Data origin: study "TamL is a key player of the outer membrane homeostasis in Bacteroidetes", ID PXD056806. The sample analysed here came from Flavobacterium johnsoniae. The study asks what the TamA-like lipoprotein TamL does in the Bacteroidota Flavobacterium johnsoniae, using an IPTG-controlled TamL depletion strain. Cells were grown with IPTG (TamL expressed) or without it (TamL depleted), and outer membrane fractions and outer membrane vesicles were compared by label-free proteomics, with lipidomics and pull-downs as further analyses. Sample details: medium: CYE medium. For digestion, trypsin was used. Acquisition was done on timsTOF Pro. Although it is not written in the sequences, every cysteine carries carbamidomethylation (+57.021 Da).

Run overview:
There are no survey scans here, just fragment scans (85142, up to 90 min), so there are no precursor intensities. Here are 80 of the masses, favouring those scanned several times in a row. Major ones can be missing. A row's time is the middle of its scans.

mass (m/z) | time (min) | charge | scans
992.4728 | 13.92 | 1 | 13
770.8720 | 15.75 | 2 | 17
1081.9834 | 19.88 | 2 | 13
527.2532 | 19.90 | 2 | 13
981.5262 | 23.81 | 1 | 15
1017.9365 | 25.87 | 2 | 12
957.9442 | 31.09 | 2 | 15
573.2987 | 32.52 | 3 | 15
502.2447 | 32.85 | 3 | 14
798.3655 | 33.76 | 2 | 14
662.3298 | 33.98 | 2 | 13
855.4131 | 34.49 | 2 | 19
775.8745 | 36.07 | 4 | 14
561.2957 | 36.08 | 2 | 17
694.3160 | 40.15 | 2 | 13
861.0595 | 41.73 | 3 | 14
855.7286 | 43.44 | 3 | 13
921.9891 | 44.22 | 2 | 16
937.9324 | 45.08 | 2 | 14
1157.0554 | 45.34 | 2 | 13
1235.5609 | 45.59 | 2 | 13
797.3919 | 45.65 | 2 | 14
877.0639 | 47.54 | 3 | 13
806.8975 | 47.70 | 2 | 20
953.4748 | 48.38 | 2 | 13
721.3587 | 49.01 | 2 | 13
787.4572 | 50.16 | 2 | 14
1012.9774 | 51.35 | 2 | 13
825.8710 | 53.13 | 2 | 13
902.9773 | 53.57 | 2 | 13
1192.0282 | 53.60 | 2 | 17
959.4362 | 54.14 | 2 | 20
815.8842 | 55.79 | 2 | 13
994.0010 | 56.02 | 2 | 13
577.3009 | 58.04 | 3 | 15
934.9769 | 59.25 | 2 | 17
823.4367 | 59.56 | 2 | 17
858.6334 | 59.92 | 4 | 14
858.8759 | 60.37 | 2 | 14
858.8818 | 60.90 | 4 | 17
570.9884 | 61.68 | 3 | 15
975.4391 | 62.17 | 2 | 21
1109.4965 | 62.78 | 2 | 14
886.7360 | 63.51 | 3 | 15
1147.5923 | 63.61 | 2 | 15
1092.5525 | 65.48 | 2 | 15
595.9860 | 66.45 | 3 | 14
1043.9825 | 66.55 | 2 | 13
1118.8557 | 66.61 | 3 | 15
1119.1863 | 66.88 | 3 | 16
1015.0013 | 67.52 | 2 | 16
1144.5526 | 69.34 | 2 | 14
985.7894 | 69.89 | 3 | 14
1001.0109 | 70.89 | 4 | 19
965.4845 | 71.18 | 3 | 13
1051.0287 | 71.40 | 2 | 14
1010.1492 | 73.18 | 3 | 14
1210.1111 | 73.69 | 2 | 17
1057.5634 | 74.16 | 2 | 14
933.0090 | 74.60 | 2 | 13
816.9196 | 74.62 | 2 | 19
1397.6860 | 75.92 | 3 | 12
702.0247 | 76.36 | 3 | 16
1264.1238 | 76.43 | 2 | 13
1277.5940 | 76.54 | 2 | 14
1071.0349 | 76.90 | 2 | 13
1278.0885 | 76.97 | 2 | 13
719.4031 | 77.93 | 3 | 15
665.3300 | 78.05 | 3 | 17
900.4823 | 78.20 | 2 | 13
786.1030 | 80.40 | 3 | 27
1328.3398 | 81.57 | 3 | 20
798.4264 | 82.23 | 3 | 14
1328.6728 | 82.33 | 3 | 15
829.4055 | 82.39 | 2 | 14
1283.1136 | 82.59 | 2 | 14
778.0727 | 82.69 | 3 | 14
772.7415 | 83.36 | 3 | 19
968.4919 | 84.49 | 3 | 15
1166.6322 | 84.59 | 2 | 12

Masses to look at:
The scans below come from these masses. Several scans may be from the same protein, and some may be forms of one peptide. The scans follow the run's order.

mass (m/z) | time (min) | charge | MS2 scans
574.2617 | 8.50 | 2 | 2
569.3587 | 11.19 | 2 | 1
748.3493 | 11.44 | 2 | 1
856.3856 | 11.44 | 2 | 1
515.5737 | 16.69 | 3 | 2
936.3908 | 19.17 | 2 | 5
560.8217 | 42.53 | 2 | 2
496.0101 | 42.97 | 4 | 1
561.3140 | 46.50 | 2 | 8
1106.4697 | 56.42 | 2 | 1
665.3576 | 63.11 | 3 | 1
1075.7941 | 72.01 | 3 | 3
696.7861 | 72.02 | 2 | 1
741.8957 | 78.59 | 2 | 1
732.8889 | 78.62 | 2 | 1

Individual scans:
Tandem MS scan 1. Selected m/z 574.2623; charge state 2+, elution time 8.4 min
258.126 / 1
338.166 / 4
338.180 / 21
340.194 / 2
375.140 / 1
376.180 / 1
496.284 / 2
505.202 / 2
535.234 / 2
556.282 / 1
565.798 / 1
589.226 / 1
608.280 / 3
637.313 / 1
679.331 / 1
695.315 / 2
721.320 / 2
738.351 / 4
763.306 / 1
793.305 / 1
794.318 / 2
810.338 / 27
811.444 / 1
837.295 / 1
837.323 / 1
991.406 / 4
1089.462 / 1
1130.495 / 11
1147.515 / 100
Shortlist:
1. RSNSYSDYR: 98%
From: Vitellogenin II (SAMN05444388_102518, A0A1M5JG88)
Interpreted peaks: y_2 (338.180); b_5 (608.280); b_6 (695.315); b_7-NH3 (793.305); b_7 (810.338); y_8 (991.406); precursor (1147.515)

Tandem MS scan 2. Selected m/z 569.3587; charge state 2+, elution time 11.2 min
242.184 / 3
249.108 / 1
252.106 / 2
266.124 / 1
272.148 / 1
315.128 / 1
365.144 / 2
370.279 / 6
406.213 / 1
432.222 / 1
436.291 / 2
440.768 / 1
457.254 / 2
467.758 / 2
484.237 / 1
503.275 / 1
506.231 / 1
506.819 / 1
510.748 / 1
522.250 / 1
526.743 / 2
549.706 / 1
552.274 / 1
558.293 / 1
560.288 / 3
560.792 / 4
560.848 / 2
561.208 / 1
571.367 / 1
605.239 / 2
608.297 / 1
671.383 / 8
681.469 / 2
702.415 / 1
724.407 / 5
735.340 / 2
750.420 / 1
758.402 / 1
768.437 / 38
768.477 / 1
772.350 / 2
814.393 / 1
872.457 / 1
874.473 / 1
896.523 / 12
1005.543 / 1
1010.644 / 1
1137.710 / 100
Shortlist:
1. KLKPITPGQR: 99%
From: Large ribosomal subunit protein uL2 (rplB, A5FMZ7)
Interpreted peaks: b_2 (242.184); b_3 (370.279); y_4 (457.254); y_5 (558.293); precursor-NH3 2+ (560.848); y_6 (671.383); b_6 (681.469); y_7-H2O (750.420); y_7 (768.437); y_8 (896.523); precursor (1137.710)

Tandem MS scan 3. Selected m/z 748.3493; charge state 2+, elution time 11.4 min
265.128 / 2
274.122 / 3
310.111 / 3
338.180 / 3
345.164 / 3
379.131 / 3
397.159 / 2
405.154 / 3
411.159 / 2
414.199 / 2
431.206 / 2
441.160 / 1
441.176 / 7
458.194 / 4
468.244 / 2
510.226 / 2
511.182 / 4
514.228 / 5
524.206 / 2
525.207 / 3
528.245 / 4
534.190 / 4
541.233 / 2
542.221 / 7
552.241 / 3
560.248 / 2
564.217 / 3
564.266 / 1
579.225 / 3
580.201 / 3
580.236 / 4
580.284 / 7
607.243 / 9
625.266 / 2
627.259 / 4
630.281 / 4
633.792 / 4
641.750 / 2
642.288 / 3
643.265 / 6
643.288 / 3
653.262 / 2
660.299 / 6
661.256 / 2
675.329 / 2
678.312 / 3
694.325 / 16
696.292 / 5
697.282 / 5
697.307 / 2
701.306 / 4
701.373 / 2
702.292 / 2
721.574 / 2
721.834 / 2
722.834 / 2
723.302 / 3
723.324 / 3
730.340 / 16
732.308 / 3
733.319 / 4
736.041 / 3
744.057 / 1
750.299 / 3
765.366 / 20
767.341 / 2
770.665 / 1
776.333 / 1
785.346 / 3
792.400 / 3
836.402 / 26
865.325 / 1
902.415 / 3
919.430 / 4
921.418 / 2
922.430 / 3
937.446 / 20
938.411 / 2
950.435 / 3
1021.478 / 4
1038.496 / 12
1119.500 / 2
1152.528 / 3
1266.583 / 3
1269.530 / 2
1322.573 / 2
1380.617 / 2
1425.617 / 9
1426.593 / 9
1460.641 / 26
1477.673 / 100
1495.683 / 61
Shortlist:
1. QTNNTTAANNQYR: 99%
From: Vitellogenin II (SAMN05444388_102518, A0A1M5JG88)
Interpreted peaks: y_2 (338.180); b_4-NH3 (441.176); b_4 (458.194); b_5-H2O (541.233); b_5-NH3 (542.221); y_4 (580.284); y_11 2+ (633.792); b_6-H2O (642.288); b_6-NH3 (643.265); b_6 (660.299); y_5 (694.325); y_6 (765.366); b_8-NH3 (785.346); y_7 (836.402); y_8-H2O (919.430); y_8 (937.446); y_9-NH3 (1021.478); y_9 (1038.496); y_10 (1152.528); y_11 (1266.583); precursor (1495.683)

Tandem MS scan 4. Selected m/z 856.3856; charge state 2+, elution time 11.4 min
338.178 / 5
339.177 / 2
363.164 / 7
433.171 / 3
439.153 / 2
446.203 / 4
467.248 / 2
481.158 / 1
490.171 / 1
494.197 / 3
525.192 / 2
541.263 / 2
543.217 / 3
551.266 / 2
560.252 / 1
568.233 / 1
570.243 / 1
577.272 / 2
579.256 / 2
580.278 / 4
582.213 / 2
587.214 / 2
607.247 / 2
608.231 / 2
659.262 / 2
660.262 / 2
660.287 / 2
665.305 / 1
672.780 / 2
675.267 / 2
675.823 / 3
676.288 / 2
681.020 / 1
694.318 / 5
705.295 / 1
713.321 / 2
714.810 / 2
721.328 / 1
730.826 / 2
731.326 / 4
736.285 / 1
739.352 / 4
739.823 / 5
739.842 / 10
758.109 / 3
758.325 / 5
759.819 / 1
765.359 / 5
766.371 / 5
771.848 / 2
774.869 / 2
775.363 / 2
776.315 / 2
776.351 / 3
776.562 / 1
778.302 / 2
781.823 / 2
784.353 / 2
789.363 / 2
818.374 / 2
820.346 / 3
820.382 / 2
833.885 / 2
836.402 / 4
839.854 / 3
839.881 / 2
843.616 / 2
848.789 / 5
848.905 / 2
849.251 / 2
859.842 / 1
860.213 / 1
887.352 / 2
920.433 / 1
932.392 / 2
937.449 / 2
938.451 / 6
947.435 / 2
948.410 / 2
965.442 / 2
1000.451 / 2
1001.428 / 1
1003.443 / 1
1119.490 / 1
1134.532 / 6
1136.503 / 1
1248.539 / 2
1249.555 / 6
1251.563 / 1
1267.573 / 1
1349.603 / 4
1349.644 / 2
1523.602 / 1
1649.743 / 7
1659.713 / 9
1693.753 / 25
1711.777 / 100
Compared with scan 3, the neutral mass is about 216.07 Da heavier. Recurring here: scan 3's y_2, y_4, y_5, y_6, y_7 and y_8.
Shortlist:
1. YAQTNNT[-18.0106]TAANNQYR: 60%
2. YAQT[-18.0106]NNTTAANNQYR: 25%
3. YAQTNNTT[-18.0106]AANNQYR: 5%
Positional isomers that this scan does not fully resolve.
From: Vitellogenin II (SAMN05444388_102518, A0A1M5JG88)
Interpreted peaks (top candidate): y_2 (338.178); b_3 (363.164); b_4-H2O (446.203); b_5-H2O (560.252); y_4 (580.278); b_6-NH3 (675.267); y_5 (694.318); y_13-NH3 2+ (730.826); y_13 2+ (739.352); b_7-NH3 (758.325); y_6 (765.359); y_14 2+ (774.869); y_7 (836.402); y_8-NH3 (920.433); y_8 (937.449); b_9 (947.435); b_10-H2O (1000.451); b_10-NH3 (1001.428); y_9-NH3 (1003.443); y_10 (1134.532); y_12 (1349.603); precursor (1711.777)

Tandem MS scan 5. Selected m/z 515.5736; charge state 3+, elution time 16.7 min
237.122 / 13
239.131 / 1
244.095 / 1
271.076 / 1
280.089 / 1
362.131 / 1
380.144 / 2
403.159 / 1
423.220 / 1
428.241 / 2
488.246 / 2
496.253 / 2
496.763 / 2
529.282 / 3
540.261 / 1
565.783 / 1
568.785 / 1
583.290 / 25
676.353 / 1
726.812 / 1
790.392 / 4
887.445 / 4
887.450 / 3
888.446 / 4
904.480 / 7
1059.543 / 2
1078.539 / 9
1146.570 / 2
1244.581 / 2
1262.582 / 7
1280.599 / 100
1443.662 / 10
Shortlist:
1. TYDSSSPNFTNRR: 99%
From: Vitellogenin II (SAMN05444388_102518, A0A1M5JG88)
Interpreted peaks: a_2 (237.122); b_3-H2O (362.131); b_3 (380.144); y_3-NH3 (428.241); y_8 2+ (496.253); y_4-NH3 (529.282); y_10 2+ (583.290); y_5-NH3 (676.353); y_6-NH3 (790.392); y_7-NH3 (887.450); y_7 (904.480); y_9 (1078.539); y_11-H2O (1262.582); y_11 (1280.599); y_12 (1443.662)

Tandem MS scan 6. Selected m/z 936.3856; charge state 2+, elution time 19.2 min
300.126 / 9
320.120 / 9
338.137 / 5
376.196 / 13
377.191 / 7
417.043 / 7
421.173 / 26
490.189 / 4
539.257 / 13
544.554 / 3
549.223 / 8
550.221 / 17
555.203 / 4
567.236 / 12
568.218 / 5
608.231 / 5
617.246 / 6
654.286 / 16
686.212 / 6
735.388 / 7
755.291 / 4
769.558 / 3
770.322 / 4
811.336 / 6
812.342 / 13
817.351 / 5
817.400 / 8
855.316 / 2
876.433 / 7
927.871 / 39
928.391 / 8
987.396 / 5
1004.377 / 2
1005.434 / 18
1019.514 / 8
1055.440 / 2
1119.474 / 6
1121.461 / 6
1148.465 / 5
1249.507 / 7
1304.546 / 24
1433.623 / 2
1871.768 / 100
Shortlist:
1. SYSTQ[+0.9840]GQNSTYDYSNR: 95%
From: Vitellogenin II (SAMN05444388_102518, A0A1M5JG88)
Interpreted peaks: b_3-H2O (320.120); b_3 (338.137); y_3 (376.196); b_4-H2O (421.173); y_4 (539.257); b_5-H2O (550.221); b_5 (568.218); b_6-NH3 (608.231); y_5 (654.286); y_14 2+ (811.336); y_6 (817.351); precursor-NH3 2+ (927.871); y_8 (1005.434); b_10 (1055.440); y_9 (1119.474); y_11 (1304.546); precursor (1871.768)

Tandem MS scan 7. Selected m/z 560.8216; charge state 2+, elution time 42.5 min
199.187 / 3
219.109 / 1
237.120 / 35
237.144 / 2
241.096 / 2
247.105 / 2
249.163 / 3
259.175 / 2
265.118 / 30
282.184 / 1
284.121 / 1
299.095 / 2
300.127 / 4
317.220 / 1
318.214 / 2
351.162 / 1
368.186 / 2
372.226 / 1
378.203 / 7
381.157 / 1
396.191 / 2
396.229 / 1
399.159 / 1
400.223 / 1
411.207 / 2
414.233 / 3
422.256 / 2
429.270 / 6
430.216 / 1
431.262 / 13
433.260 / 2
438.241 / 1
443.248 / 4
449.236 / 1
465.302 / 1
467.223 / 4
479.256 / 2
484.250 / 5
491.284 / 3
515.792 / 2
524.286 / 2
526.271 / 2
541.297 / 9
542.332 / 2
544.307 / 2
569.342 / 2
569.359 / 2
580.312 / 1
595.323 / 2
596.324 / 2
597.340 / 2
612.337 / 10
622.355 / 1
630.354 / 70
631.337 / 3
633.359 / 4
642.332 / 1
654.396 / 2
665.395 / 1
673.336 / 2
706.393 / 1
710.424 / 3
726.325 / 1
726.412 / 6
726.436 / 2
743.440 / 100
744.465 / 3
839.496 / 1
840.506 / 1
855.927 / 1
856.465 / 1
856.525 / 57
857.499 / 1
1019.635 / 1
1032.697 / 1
Shortlist:
1. TYIIAQNGLK: 99%
From: Large ribosomal subunit protein uL2 (rplB, A5FMZ7)
Interpreted peaks: a_2 (237.120); b_2-H2O (247.105); b_2 (265.118); QNG internal (300.127); y_3 (317.220); y_7 2+ (372.226); b_3 (378.203); y_4-NH3 (414.233); y_4 (431.262); b_4 (491.284); b_5-H2O (544.307); y_6 (630.354); y_7-NH3 (726.412); y_7 (743.440); y_8-NH3 (839.496); y_8 (856.525)

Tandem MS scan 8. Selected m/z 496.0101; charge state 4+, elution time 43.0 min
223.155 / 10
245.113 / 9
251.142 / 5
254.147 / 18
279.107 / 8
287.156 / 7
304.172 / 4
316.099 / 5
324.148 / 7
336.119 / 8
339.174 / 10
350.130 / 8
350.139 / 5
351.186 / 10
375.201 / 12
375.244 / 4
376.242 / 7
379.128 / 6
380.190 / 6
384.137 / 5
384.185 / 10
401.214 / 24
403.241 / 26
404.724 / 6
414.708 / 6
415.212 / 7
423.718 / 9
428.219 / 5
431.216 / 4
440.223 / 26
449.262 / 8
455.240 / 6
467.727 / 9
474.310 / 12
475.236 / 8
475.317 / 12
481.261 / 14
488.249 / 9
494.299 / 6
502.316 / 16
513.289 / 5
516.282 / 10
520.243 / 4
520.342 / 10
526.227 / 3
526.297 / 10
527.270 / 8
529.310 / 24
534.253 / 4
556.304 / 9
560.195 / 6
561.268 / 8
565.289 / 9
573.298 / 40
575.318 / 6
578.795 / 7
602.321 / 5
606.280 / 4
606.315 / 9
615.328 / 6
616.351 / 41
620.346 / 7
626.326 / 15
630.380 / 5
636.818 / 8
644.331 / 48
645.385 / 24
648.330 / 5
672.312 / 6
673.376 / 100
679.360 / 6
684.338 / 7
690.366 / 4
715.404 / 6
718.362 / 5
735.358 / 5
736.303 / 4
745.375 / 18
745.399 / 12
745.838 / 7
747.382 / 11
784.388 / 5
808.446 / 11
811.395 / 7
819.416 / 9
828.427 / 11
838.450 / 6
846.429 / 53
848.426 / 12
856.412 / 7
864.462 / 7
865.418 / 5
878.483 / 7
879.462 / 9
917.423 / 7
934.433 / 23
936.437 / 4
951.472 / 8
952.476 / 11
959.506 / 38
Shortlist:
1. FRVVNGYDAITTDKPER: 99%
From: Large ribosomal subunit protein uL2 (rplB, A5FMZ7)
Interpreted peaks: b_2 (304.172); GYD internal (336.119); a_3 (375.244); y_3-NH3 (384.185); y_3 (401.214); b_3 (403.241); y_7-H2O 2+ (414.708); y_7-NH3 2+ (415.212); y_7 2+ (423.718); ITTD internal (431.216); b_8-NH3 2+ (467.727); b_4 (502.316); y_4 (529.310); y_10 2+ (573.298); b_5 (616.351); y_5-H2O (626.326); y_5 (644.331); a_6 (645.385); b_6 (673.376); y_6 (745.375); b_7-NH3 (819.416); y_7-H2O (828.427); y_7 (846.429); b_8-NH3 (934.433); b_8 (951.472); y_8 (959.506)

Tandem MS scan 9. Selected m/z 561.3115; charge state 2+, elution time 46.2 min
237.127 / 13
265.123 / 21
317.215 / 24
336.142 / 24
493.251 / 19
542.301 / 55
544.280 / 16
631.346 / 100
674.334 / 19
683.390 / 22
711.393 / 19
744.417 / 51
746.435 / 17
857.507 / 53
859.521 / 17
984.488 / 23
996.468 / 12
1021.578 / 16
Relative to scan 7, this peptide measures about 0.98 Da heavier. The peaks in common include that scan's b_2 and y_3. Shifted by that mass: scan 7's y_6 to 631.346, y_7 to 744.417, y_8 to 857.507.
Shortlist:
1. TYIIAQN[+0.9840]GLK: 70%
2. none of these: 30%
From: Large ribosomal subunit protein uL2 (rplB, A5FMZ7), if the peptide is right
Interpreted peaks: a_2 (237.127); b_2 (265.123); y_3 (317.215); y_6 (631.346); y_7 (744.417); y_8 (857.507)

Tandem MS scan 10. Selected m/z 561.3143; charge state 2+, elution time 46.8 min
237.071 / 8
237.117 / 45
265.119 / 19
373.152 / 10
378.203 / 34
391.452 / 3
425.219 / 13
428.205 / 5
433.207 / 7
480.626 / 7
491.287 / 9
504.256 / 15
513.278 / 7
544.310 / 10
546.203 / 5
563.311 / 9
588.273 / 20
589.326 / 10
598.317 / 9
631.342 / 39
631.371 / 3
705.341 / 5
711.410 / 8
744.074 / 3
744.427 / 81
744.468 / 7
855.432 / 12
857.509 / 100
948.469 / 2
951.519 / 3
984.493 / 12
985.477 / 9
Relative to scan 7, this peptide measures about 0.99 Da heavier. The peaks in common include that scan's b_2, b_3 and b_4. Moved by the same mass: that scan's y_6 to 631.342, y_7 to 744.427, y_8 to 857.509.
Shortlist:
1. TYIIAQN[+0.9840]GLK: 60%
2. TYIIAQ[+0.9840]NGLK: 10%
3. none of these: 30%
Positional isomers that this scan does not fully resolve.
From: Large ribosomal subunit protein uL2 (rplB, A5FMZ7), if the peptide is right
Interpreted peaks (top candidate): b_2 (265.119); b_3 (378.203); b_4 (491.287); b_5-H2O (544.310); y_6 (631.342); y_7 (744.427); y_8 (857.509)

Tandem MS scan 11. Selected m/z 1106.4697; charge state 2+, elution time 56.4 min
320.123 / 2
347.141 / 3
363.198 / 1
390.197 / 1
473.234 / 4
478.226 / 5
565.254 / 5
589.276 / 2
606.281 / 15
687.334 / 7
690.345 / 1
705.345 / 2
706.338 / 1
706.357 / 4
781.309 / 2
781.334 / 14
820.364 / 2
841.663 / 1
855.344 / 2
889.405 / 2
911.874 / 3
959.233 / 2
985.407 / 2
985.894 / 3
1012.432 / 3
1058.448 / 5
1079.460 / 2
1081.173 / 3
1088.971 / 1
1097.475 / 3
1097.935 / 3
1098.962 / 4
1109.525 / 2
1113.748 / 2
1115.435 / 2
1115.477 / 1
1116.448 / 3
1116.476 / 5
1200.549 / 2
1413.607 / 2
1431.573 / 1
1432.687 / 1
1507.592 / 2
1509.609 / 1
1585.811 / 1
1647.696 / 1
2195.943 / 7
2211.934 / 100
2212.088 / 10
Shortlist:
1. EIFTDVDNYGNYSESDSTR: 99%
From: Vitellogenin II (SAMN05444388_102518, A0A1M5JG88)
Interpreted peaks: y_3 (363.198); b_3 (390.197); b_4-H2O (473.234); y_4 (478.226); y_5 (565.254); b_5 (606.281); b_6-H2O (687.334); b_6 (705.345); y_7 (781.334); b_7 (820.364); y_16 2+ (911.874); y_17 2+ (985.407); y_9 (1058.448); b_9-H2O (1079.460); b_9 (1097.475); precursor-NH3 2+ (1097.935); y_10 (1115.477); b_12-H2O (1413.607); y_13 (1507.592); b_14 (1647.696); precursor (2211.934)

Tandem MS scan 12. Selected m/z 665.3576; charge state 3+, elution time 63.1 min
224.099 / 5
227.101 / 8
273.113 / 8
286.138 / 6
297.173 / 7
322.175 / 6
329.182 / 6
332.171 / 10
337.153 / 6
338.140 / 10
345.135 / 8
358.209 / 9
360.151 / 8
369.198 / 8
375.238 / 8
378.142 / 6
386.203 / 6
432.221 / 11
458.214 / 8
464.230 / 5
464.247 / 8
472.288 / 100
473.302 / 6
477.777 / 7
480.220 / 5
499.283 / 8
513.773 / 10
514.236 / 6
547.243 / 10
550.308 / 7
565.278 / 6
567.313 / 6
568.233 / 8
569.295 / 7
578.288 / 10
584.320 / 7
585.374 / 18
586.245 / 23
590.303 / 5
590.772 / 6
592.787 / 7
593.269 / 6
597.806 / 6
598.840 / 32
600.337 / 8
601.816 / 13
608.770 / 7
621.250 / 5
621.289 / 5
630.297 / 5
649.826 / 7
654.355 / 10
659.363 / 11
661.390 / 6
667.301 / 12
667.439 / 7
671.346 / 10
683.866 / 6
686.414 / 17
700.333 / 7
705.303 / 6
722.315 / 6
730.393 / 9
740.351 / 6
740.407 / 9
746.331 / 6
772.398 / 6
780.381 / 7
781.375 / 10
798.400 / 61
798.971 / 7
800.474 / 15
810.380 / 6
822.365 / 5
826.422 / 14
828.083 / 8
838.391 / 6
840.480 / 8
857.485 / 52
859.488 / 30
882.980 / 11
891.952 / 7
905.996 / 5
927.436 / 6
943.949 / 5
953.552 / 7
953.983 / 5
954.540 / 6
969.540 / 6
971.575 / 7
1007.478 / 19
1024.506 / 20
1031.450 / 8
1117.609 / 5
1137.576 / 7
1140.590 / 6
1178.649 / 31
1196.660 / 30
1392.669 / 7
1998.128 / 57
Shortlist:
1. LVSGPESQPEIGNTLPLSR: 99%
From: Large ribosomal subunit protein uL2 (rplB, A5FMZ7)
Interpreted peaks: PE internal (227.101); NTL internal (329.182); y_3-NH3 (358.209); y_3 (375.238); IGNT internal (386.203); y_4 (472.288); y_10 2+ (550.308); y_5 (585.374); y_11 2+ (598.840); y_12-NH3 2+ (654.355); precursor-H2O 3+ (659.363); y_6 (686.414); b_8-H2O (780.381); b_8-NH3 (781.375); b_8 (798.400); y_7 (800.474); y_8 (857.485); y_9-NH3 (953.552); b_10-NH3 (1007.478); b_10 (1024.506); b_11 (1137.576); y_11-H2O (1178.649); y_11 (1196.660); b_14-NH3 (1392.669)

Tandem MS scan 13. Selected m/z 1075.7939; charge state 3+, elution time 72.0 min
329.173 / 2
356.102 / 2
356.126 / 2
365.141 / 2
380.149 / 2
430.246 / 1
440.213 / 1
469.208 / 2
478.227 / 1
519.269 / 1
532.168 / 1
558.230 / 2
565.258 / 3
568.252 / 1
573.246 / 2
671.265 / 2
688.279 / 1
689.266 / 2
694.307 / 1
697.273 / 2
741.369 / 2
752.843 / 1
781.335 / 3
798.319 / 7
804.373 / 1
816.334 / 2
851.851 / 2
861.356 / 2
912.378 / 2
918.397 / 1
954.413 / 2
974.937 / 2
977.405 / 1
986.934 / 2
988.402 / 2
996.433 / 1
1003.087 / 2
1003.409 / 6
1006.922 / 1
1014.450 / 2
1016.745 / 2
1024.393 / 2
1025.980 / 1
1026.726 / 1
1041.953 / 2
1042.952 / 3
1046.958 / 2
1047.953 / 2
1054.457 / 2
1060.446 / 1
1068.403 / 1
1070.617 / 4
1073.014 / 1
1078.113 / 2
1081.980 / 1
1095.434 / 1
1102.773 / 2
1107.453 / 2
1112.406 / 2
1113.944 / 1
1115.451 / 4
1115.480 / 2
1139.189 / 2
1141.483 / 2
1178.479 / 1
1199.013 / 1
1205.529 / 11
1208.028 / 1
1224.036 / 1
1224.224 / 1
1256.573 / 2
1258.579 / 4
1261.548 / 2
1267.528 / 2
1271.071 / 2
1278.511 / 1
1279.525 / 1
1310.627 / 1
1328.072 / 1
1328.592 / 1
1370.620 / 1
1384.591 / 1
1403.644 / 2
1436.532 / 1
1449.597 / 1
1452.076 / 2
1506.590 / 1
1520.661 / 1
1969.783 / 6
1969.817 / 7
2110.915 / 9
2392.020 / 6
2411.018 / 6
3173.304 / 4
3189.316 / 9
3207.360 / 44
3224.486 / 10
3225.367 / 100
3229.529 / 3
Relative to scan 11, this peptide measures about 1013.44 Da heavier. The peaks in common include that scan's y_4, y_5 and y_7. Shifted by that mass: that scan's b_3 to 1403.644 (b_12 here), b_9 to 2110.915 (b_18 here).
Shortlist:
1. SLQEDDQPTEIFTDVDNYGNYSESDSTR: 99%
From: Vitellogenin II (SAMN05444388_102518, A0A1M5JG88)
Interpreted peaks: b_4-H2O (440.213); y_4 (478.227); y_10 2+ (558.230); y_5 (565.258); b_5 (573.246); b_6 (688.279); y_6 (694.307); y_7 (781.335); b_7-H2O (798.319); b_7 (816.334); y_15 2+ (861.356); b_9-H2O (996.433); b_9 (1014.450); y_18 2+ (1041.953); y_10 (1115.451); y_21 2+ (1205.529); b_11 (1256.573); y_11 (1278.511); y_11 iso1 (1279.525); y_24 2+ (1384.591); b_12 (1403.644); y_17 (1969.817); b_18 (2110.915); y_21-H2O (2392.020); precursor (3225.367)

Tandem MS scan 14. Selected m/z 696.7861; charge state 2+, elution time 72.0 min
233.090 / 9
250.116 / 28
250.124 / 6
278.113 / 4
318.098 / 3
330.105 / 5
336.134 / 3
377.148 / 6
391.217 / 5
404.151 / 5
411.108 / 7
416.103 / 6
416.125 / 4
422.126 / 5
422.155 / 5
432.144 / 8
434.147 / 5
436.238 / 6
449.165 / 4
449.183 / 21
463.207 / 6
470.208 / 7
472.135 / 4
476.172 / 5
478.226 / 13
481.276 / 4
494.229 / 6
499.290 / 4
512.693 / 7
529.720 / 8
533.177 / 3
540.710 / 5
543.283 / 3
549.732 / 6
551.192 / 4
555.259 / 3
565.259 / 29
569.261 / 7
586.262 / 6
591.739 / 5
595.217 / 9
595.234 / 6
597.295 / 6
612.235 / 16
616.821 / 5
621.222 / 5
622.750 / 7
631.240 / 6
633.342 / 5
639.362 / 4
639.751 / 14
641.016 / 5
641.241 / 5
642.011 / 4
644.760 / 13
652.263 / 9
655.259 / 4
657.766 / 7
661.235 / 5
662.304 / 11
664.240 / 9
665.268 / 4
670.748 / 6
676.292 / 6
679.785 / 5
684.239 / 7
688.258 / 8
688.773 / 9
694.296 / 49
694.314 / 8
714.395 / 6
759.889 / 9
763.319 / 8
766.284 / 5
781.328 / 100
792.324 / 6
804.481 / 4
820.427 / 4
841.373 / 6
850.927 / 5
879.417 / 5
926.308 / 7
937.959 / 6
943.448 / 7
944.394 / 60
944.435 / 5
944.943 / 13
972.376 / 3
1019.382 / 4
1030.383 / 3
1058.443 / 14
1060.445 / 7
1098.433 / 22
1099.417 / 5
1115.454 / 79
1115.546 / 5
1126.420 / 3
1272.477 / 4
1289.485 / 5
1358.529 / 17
Relative to scan 11, the neutral mass is about 819.37 Da lighter. The peaks in common include scan 11's y_4, y_5, y_7, y_9 and y_10. Moved by the same mass: scan 11's b_9 to 278.113 (b_2 here).
Shortlist:
1. NYGNYSESDSTR: 99%
From: Vitellogenin II (SAMN05444388_102518, A0A1M5JG88)
Interpreted peaks: a_2 (250.116); b_2 (278.113); b_4-NH3 (432.144); b_4 (449.183); y_4 (478.226); y_9 2+ (529.720); y_5 (565.259); b_5-NH3 (595.217); b_5 (612.235); y_11-NH3 2+ (631.240); y_6-H2O (676.292); y_6 (694.296); y_7-H2O (763.319); y_7 (781.328); y_8 (944.394); b_9 (1030.383); y_9 (1058.443); y_10-NH3 (1098.433); b_10-H2O (1099.417); y_10 (1115.454)

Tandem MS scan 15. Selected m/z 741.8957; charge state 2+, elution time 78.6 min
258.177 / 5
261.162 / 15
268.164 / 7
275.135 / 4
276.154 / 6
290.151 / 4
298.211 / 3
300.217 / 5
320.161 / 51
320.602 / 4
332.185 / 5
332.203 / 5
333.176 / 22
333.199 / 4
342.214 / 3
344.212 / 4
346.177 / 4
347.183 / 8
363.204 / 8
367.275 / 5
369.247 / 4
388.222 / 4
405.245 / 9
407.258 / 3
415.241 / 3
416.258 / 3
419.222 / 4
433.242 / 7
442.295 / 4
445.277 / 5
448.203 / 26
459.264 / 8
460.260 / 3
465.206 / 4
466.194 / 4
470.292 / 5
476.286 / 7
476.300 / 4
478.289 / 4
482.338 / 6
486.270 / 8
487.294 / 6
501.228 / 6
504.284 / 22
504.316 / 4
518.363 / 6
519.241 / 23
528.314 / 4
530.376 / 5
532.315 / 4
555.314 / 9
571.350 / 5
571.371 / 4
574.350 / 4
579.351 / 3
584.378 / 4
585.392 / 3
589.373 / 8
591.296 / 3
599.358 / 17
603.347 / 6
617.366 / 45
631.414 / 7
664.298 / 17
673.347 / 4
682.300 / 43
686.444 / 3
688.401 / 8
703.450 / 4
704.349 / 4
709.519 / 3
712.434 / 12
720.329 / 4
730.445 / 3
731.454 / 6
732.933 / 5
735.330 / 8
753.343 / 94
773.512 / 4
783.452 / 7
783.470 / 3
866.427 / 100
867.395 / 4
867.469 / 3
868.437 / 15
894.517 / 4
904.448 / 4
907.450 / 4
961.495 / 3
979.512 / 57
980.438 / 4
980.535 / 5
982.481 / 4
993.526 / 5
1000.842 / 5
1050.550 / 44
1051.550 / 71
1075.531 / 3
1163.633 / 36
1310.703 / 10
Shortlist:
1. TAFIALLAYADGEK: 99%
From: Large ribosomal subunit protein uL2 (rplB, A5FMZ7)
Interpreted peaks: FI internal (261.162); y_2 (276.154); IAL internal (298.211); b_3 (320.161); y_3 (333.176); ALLA internal (369.247); b_4-H2O (415.241); b_4 (433.242); y_4 (448.203); a_5 (476.286); b_5-H2O (486.270); y_5-H2O (501.228); b_5 (504.284); y_5 (519.241); a_6 (589.373); b_6-H2O (599.358); b_6 (617.366); y_6-H2O (664.298); y_6 (682.300); b_7-H2O (712.434); b_7 (730.445); y_7-H2O (735.330); y_7 (753.343); b_8-H2O (783.470); y_8 (866.427); y_9-H2O (961.495); y_9 (979.512); y_10 (1050.550); y_11 (1163.633); y_12 (1310.703)

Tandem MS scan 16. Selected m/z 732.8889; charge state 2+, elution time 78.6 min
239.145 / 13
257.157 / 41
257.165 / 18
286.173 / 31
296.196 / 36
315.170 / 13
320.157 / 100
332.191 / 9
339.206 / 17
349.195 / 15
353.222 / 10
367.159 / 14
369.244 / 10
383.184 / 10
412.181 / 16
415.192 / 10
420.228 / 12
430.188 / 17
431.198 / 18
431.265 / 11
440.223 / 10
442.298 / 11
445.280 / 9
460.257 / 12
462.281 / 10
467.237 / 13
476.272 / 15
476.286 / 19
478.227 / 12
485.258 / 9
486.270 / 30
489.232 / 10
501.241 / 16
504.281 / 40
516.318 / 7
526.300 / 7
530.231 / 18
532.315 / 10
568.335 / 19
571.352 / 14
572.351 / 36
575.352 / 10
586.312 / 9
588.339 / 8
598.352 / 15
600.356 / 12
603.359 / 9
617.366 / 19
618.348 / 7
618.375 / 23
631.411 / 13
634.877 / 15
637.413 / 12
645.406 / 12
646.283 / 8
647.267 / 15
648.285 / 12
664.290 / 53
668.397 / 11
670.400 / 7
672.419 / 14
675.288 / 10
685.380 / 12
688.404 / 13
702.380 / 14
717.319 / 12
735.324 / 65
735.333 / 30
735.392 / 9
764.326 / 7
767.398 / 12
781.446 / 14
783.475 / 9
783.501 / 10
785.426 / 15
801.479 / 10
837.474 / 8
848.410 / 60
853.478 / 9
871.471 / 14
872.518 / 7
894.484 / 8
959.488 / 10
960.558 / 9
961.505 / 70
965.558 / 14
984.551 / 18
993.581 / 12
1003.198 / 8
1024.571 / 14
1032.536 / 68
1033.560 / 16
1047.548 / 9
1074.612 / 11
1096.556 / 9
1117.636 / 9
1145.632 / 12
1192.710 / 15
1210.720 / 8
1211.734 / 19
Compared with scan 15, this peptide measures about 18.01 Da lighter. The peaks in common include that scan's b_3, b_5 and b_6. Moved by the same mass: that scan's y_3 to 315.170, y_4 to 430.188, y_6 to 664.290, y_7 to 735.333, y_8 to 848.410.
Shortlist:
1. TAFIALLAYADGE[-18.0106]K: 75%
2. TAFIALLAYAD[-18.0106]GEK: 10%
Positional isomers that this scan does not fully resolve.
From: Large ribosomal subunit protein uL2 (rplB, A5FMZ7)
Interpreted peaks (top candidate): y_3 (315.170); b_3 (320.157); y_4-H2O (412.181); y_4 (430.188); FIAL internal (445.280); a_5 (476.286); b_5-H2O (486.270); b_5 (504.281); b_6 (617.366); y_6-H2O (646.283); y_6-NH3 (647.267); y_6 (664.290); y_7-H2O (717.319); y_7 (735.333); b_8-H2O (783.475); b_8 (801.479); y_8 (848.410); y_9 (961.505); y_10 (1032.536); y_11 (1145.632)

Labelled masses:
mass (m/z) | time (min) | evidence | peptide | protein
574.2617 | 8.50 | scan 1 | RSNSYSDYR | Vitellogenin II (A0A1M5JG88)
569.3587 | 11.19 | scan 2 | KLKPITPGQR | rplB
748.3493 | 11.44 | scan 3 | QTNNTTAANNQYR | Vitellogenin II (A0A1M5JG88)
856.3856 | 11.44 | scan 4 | YAQTNNT[-18.0106]TAANNQYR (site uncertain) | Vitellogenin II (A0A1M5JG88)
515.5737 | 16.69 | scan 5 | TYDSSSPNFTNRR | Vitellogenin II (A0A1M5JG88)
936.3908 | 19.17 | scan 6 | SYSTQ[+0.9840]GQNSTYDYSNR | Vitellogenin II (A0A1M5JG88)
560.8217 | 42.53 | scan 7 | TYIIAQNGLK | rplB
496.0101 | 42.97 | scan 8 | FRVVNGYDAITTDKPER | rplB
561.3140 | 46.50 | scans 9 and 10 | TYIIAQN[+0.9840]GLK (uncertain) | rplB, if the peptide is right
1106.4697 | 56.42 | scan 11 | EIFTDVDNYGNYSESDSTR | Vitellogenin II (A0A1M5JG88)
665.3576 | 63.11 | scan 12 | LVSGPESQPEIGNTLPLSR | rplB
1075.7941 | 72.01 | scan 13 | SLQEDDQPTEIFTDVDNYGNYSESDSTR | Vitellogenin II (A0A1M5JG88)
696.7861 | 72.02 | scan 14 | NYGNYSESDSTR | Vitellogenin II (A0A1M5JG88)
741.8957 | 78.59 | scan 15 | TAFIALLAYADGEK | rplB
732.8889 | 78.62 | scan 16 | TAFIALLAYADGE[-18.0106]K (site uncertain) | rplB

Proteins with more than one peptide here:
- Scans 1, 3, 4, 5, 6, 11, 13 and 14: 8 peptides of Vitellogenin II (SAMN05444388_102518, A0A1M5JG88). These scans cover residues 49-63, 68-95, 238-246 and 255-283 of its 343 residues.
- Scans 2, 7, 8, 12, 15 and 16: 5 peptides of Large ribosomal subunit protein uL2 (rplB, A5FMZ7). These scans cover residues 5-31, 88-111 and 116-134 of its 274 residues. Scans 9 and 10 may belong here too.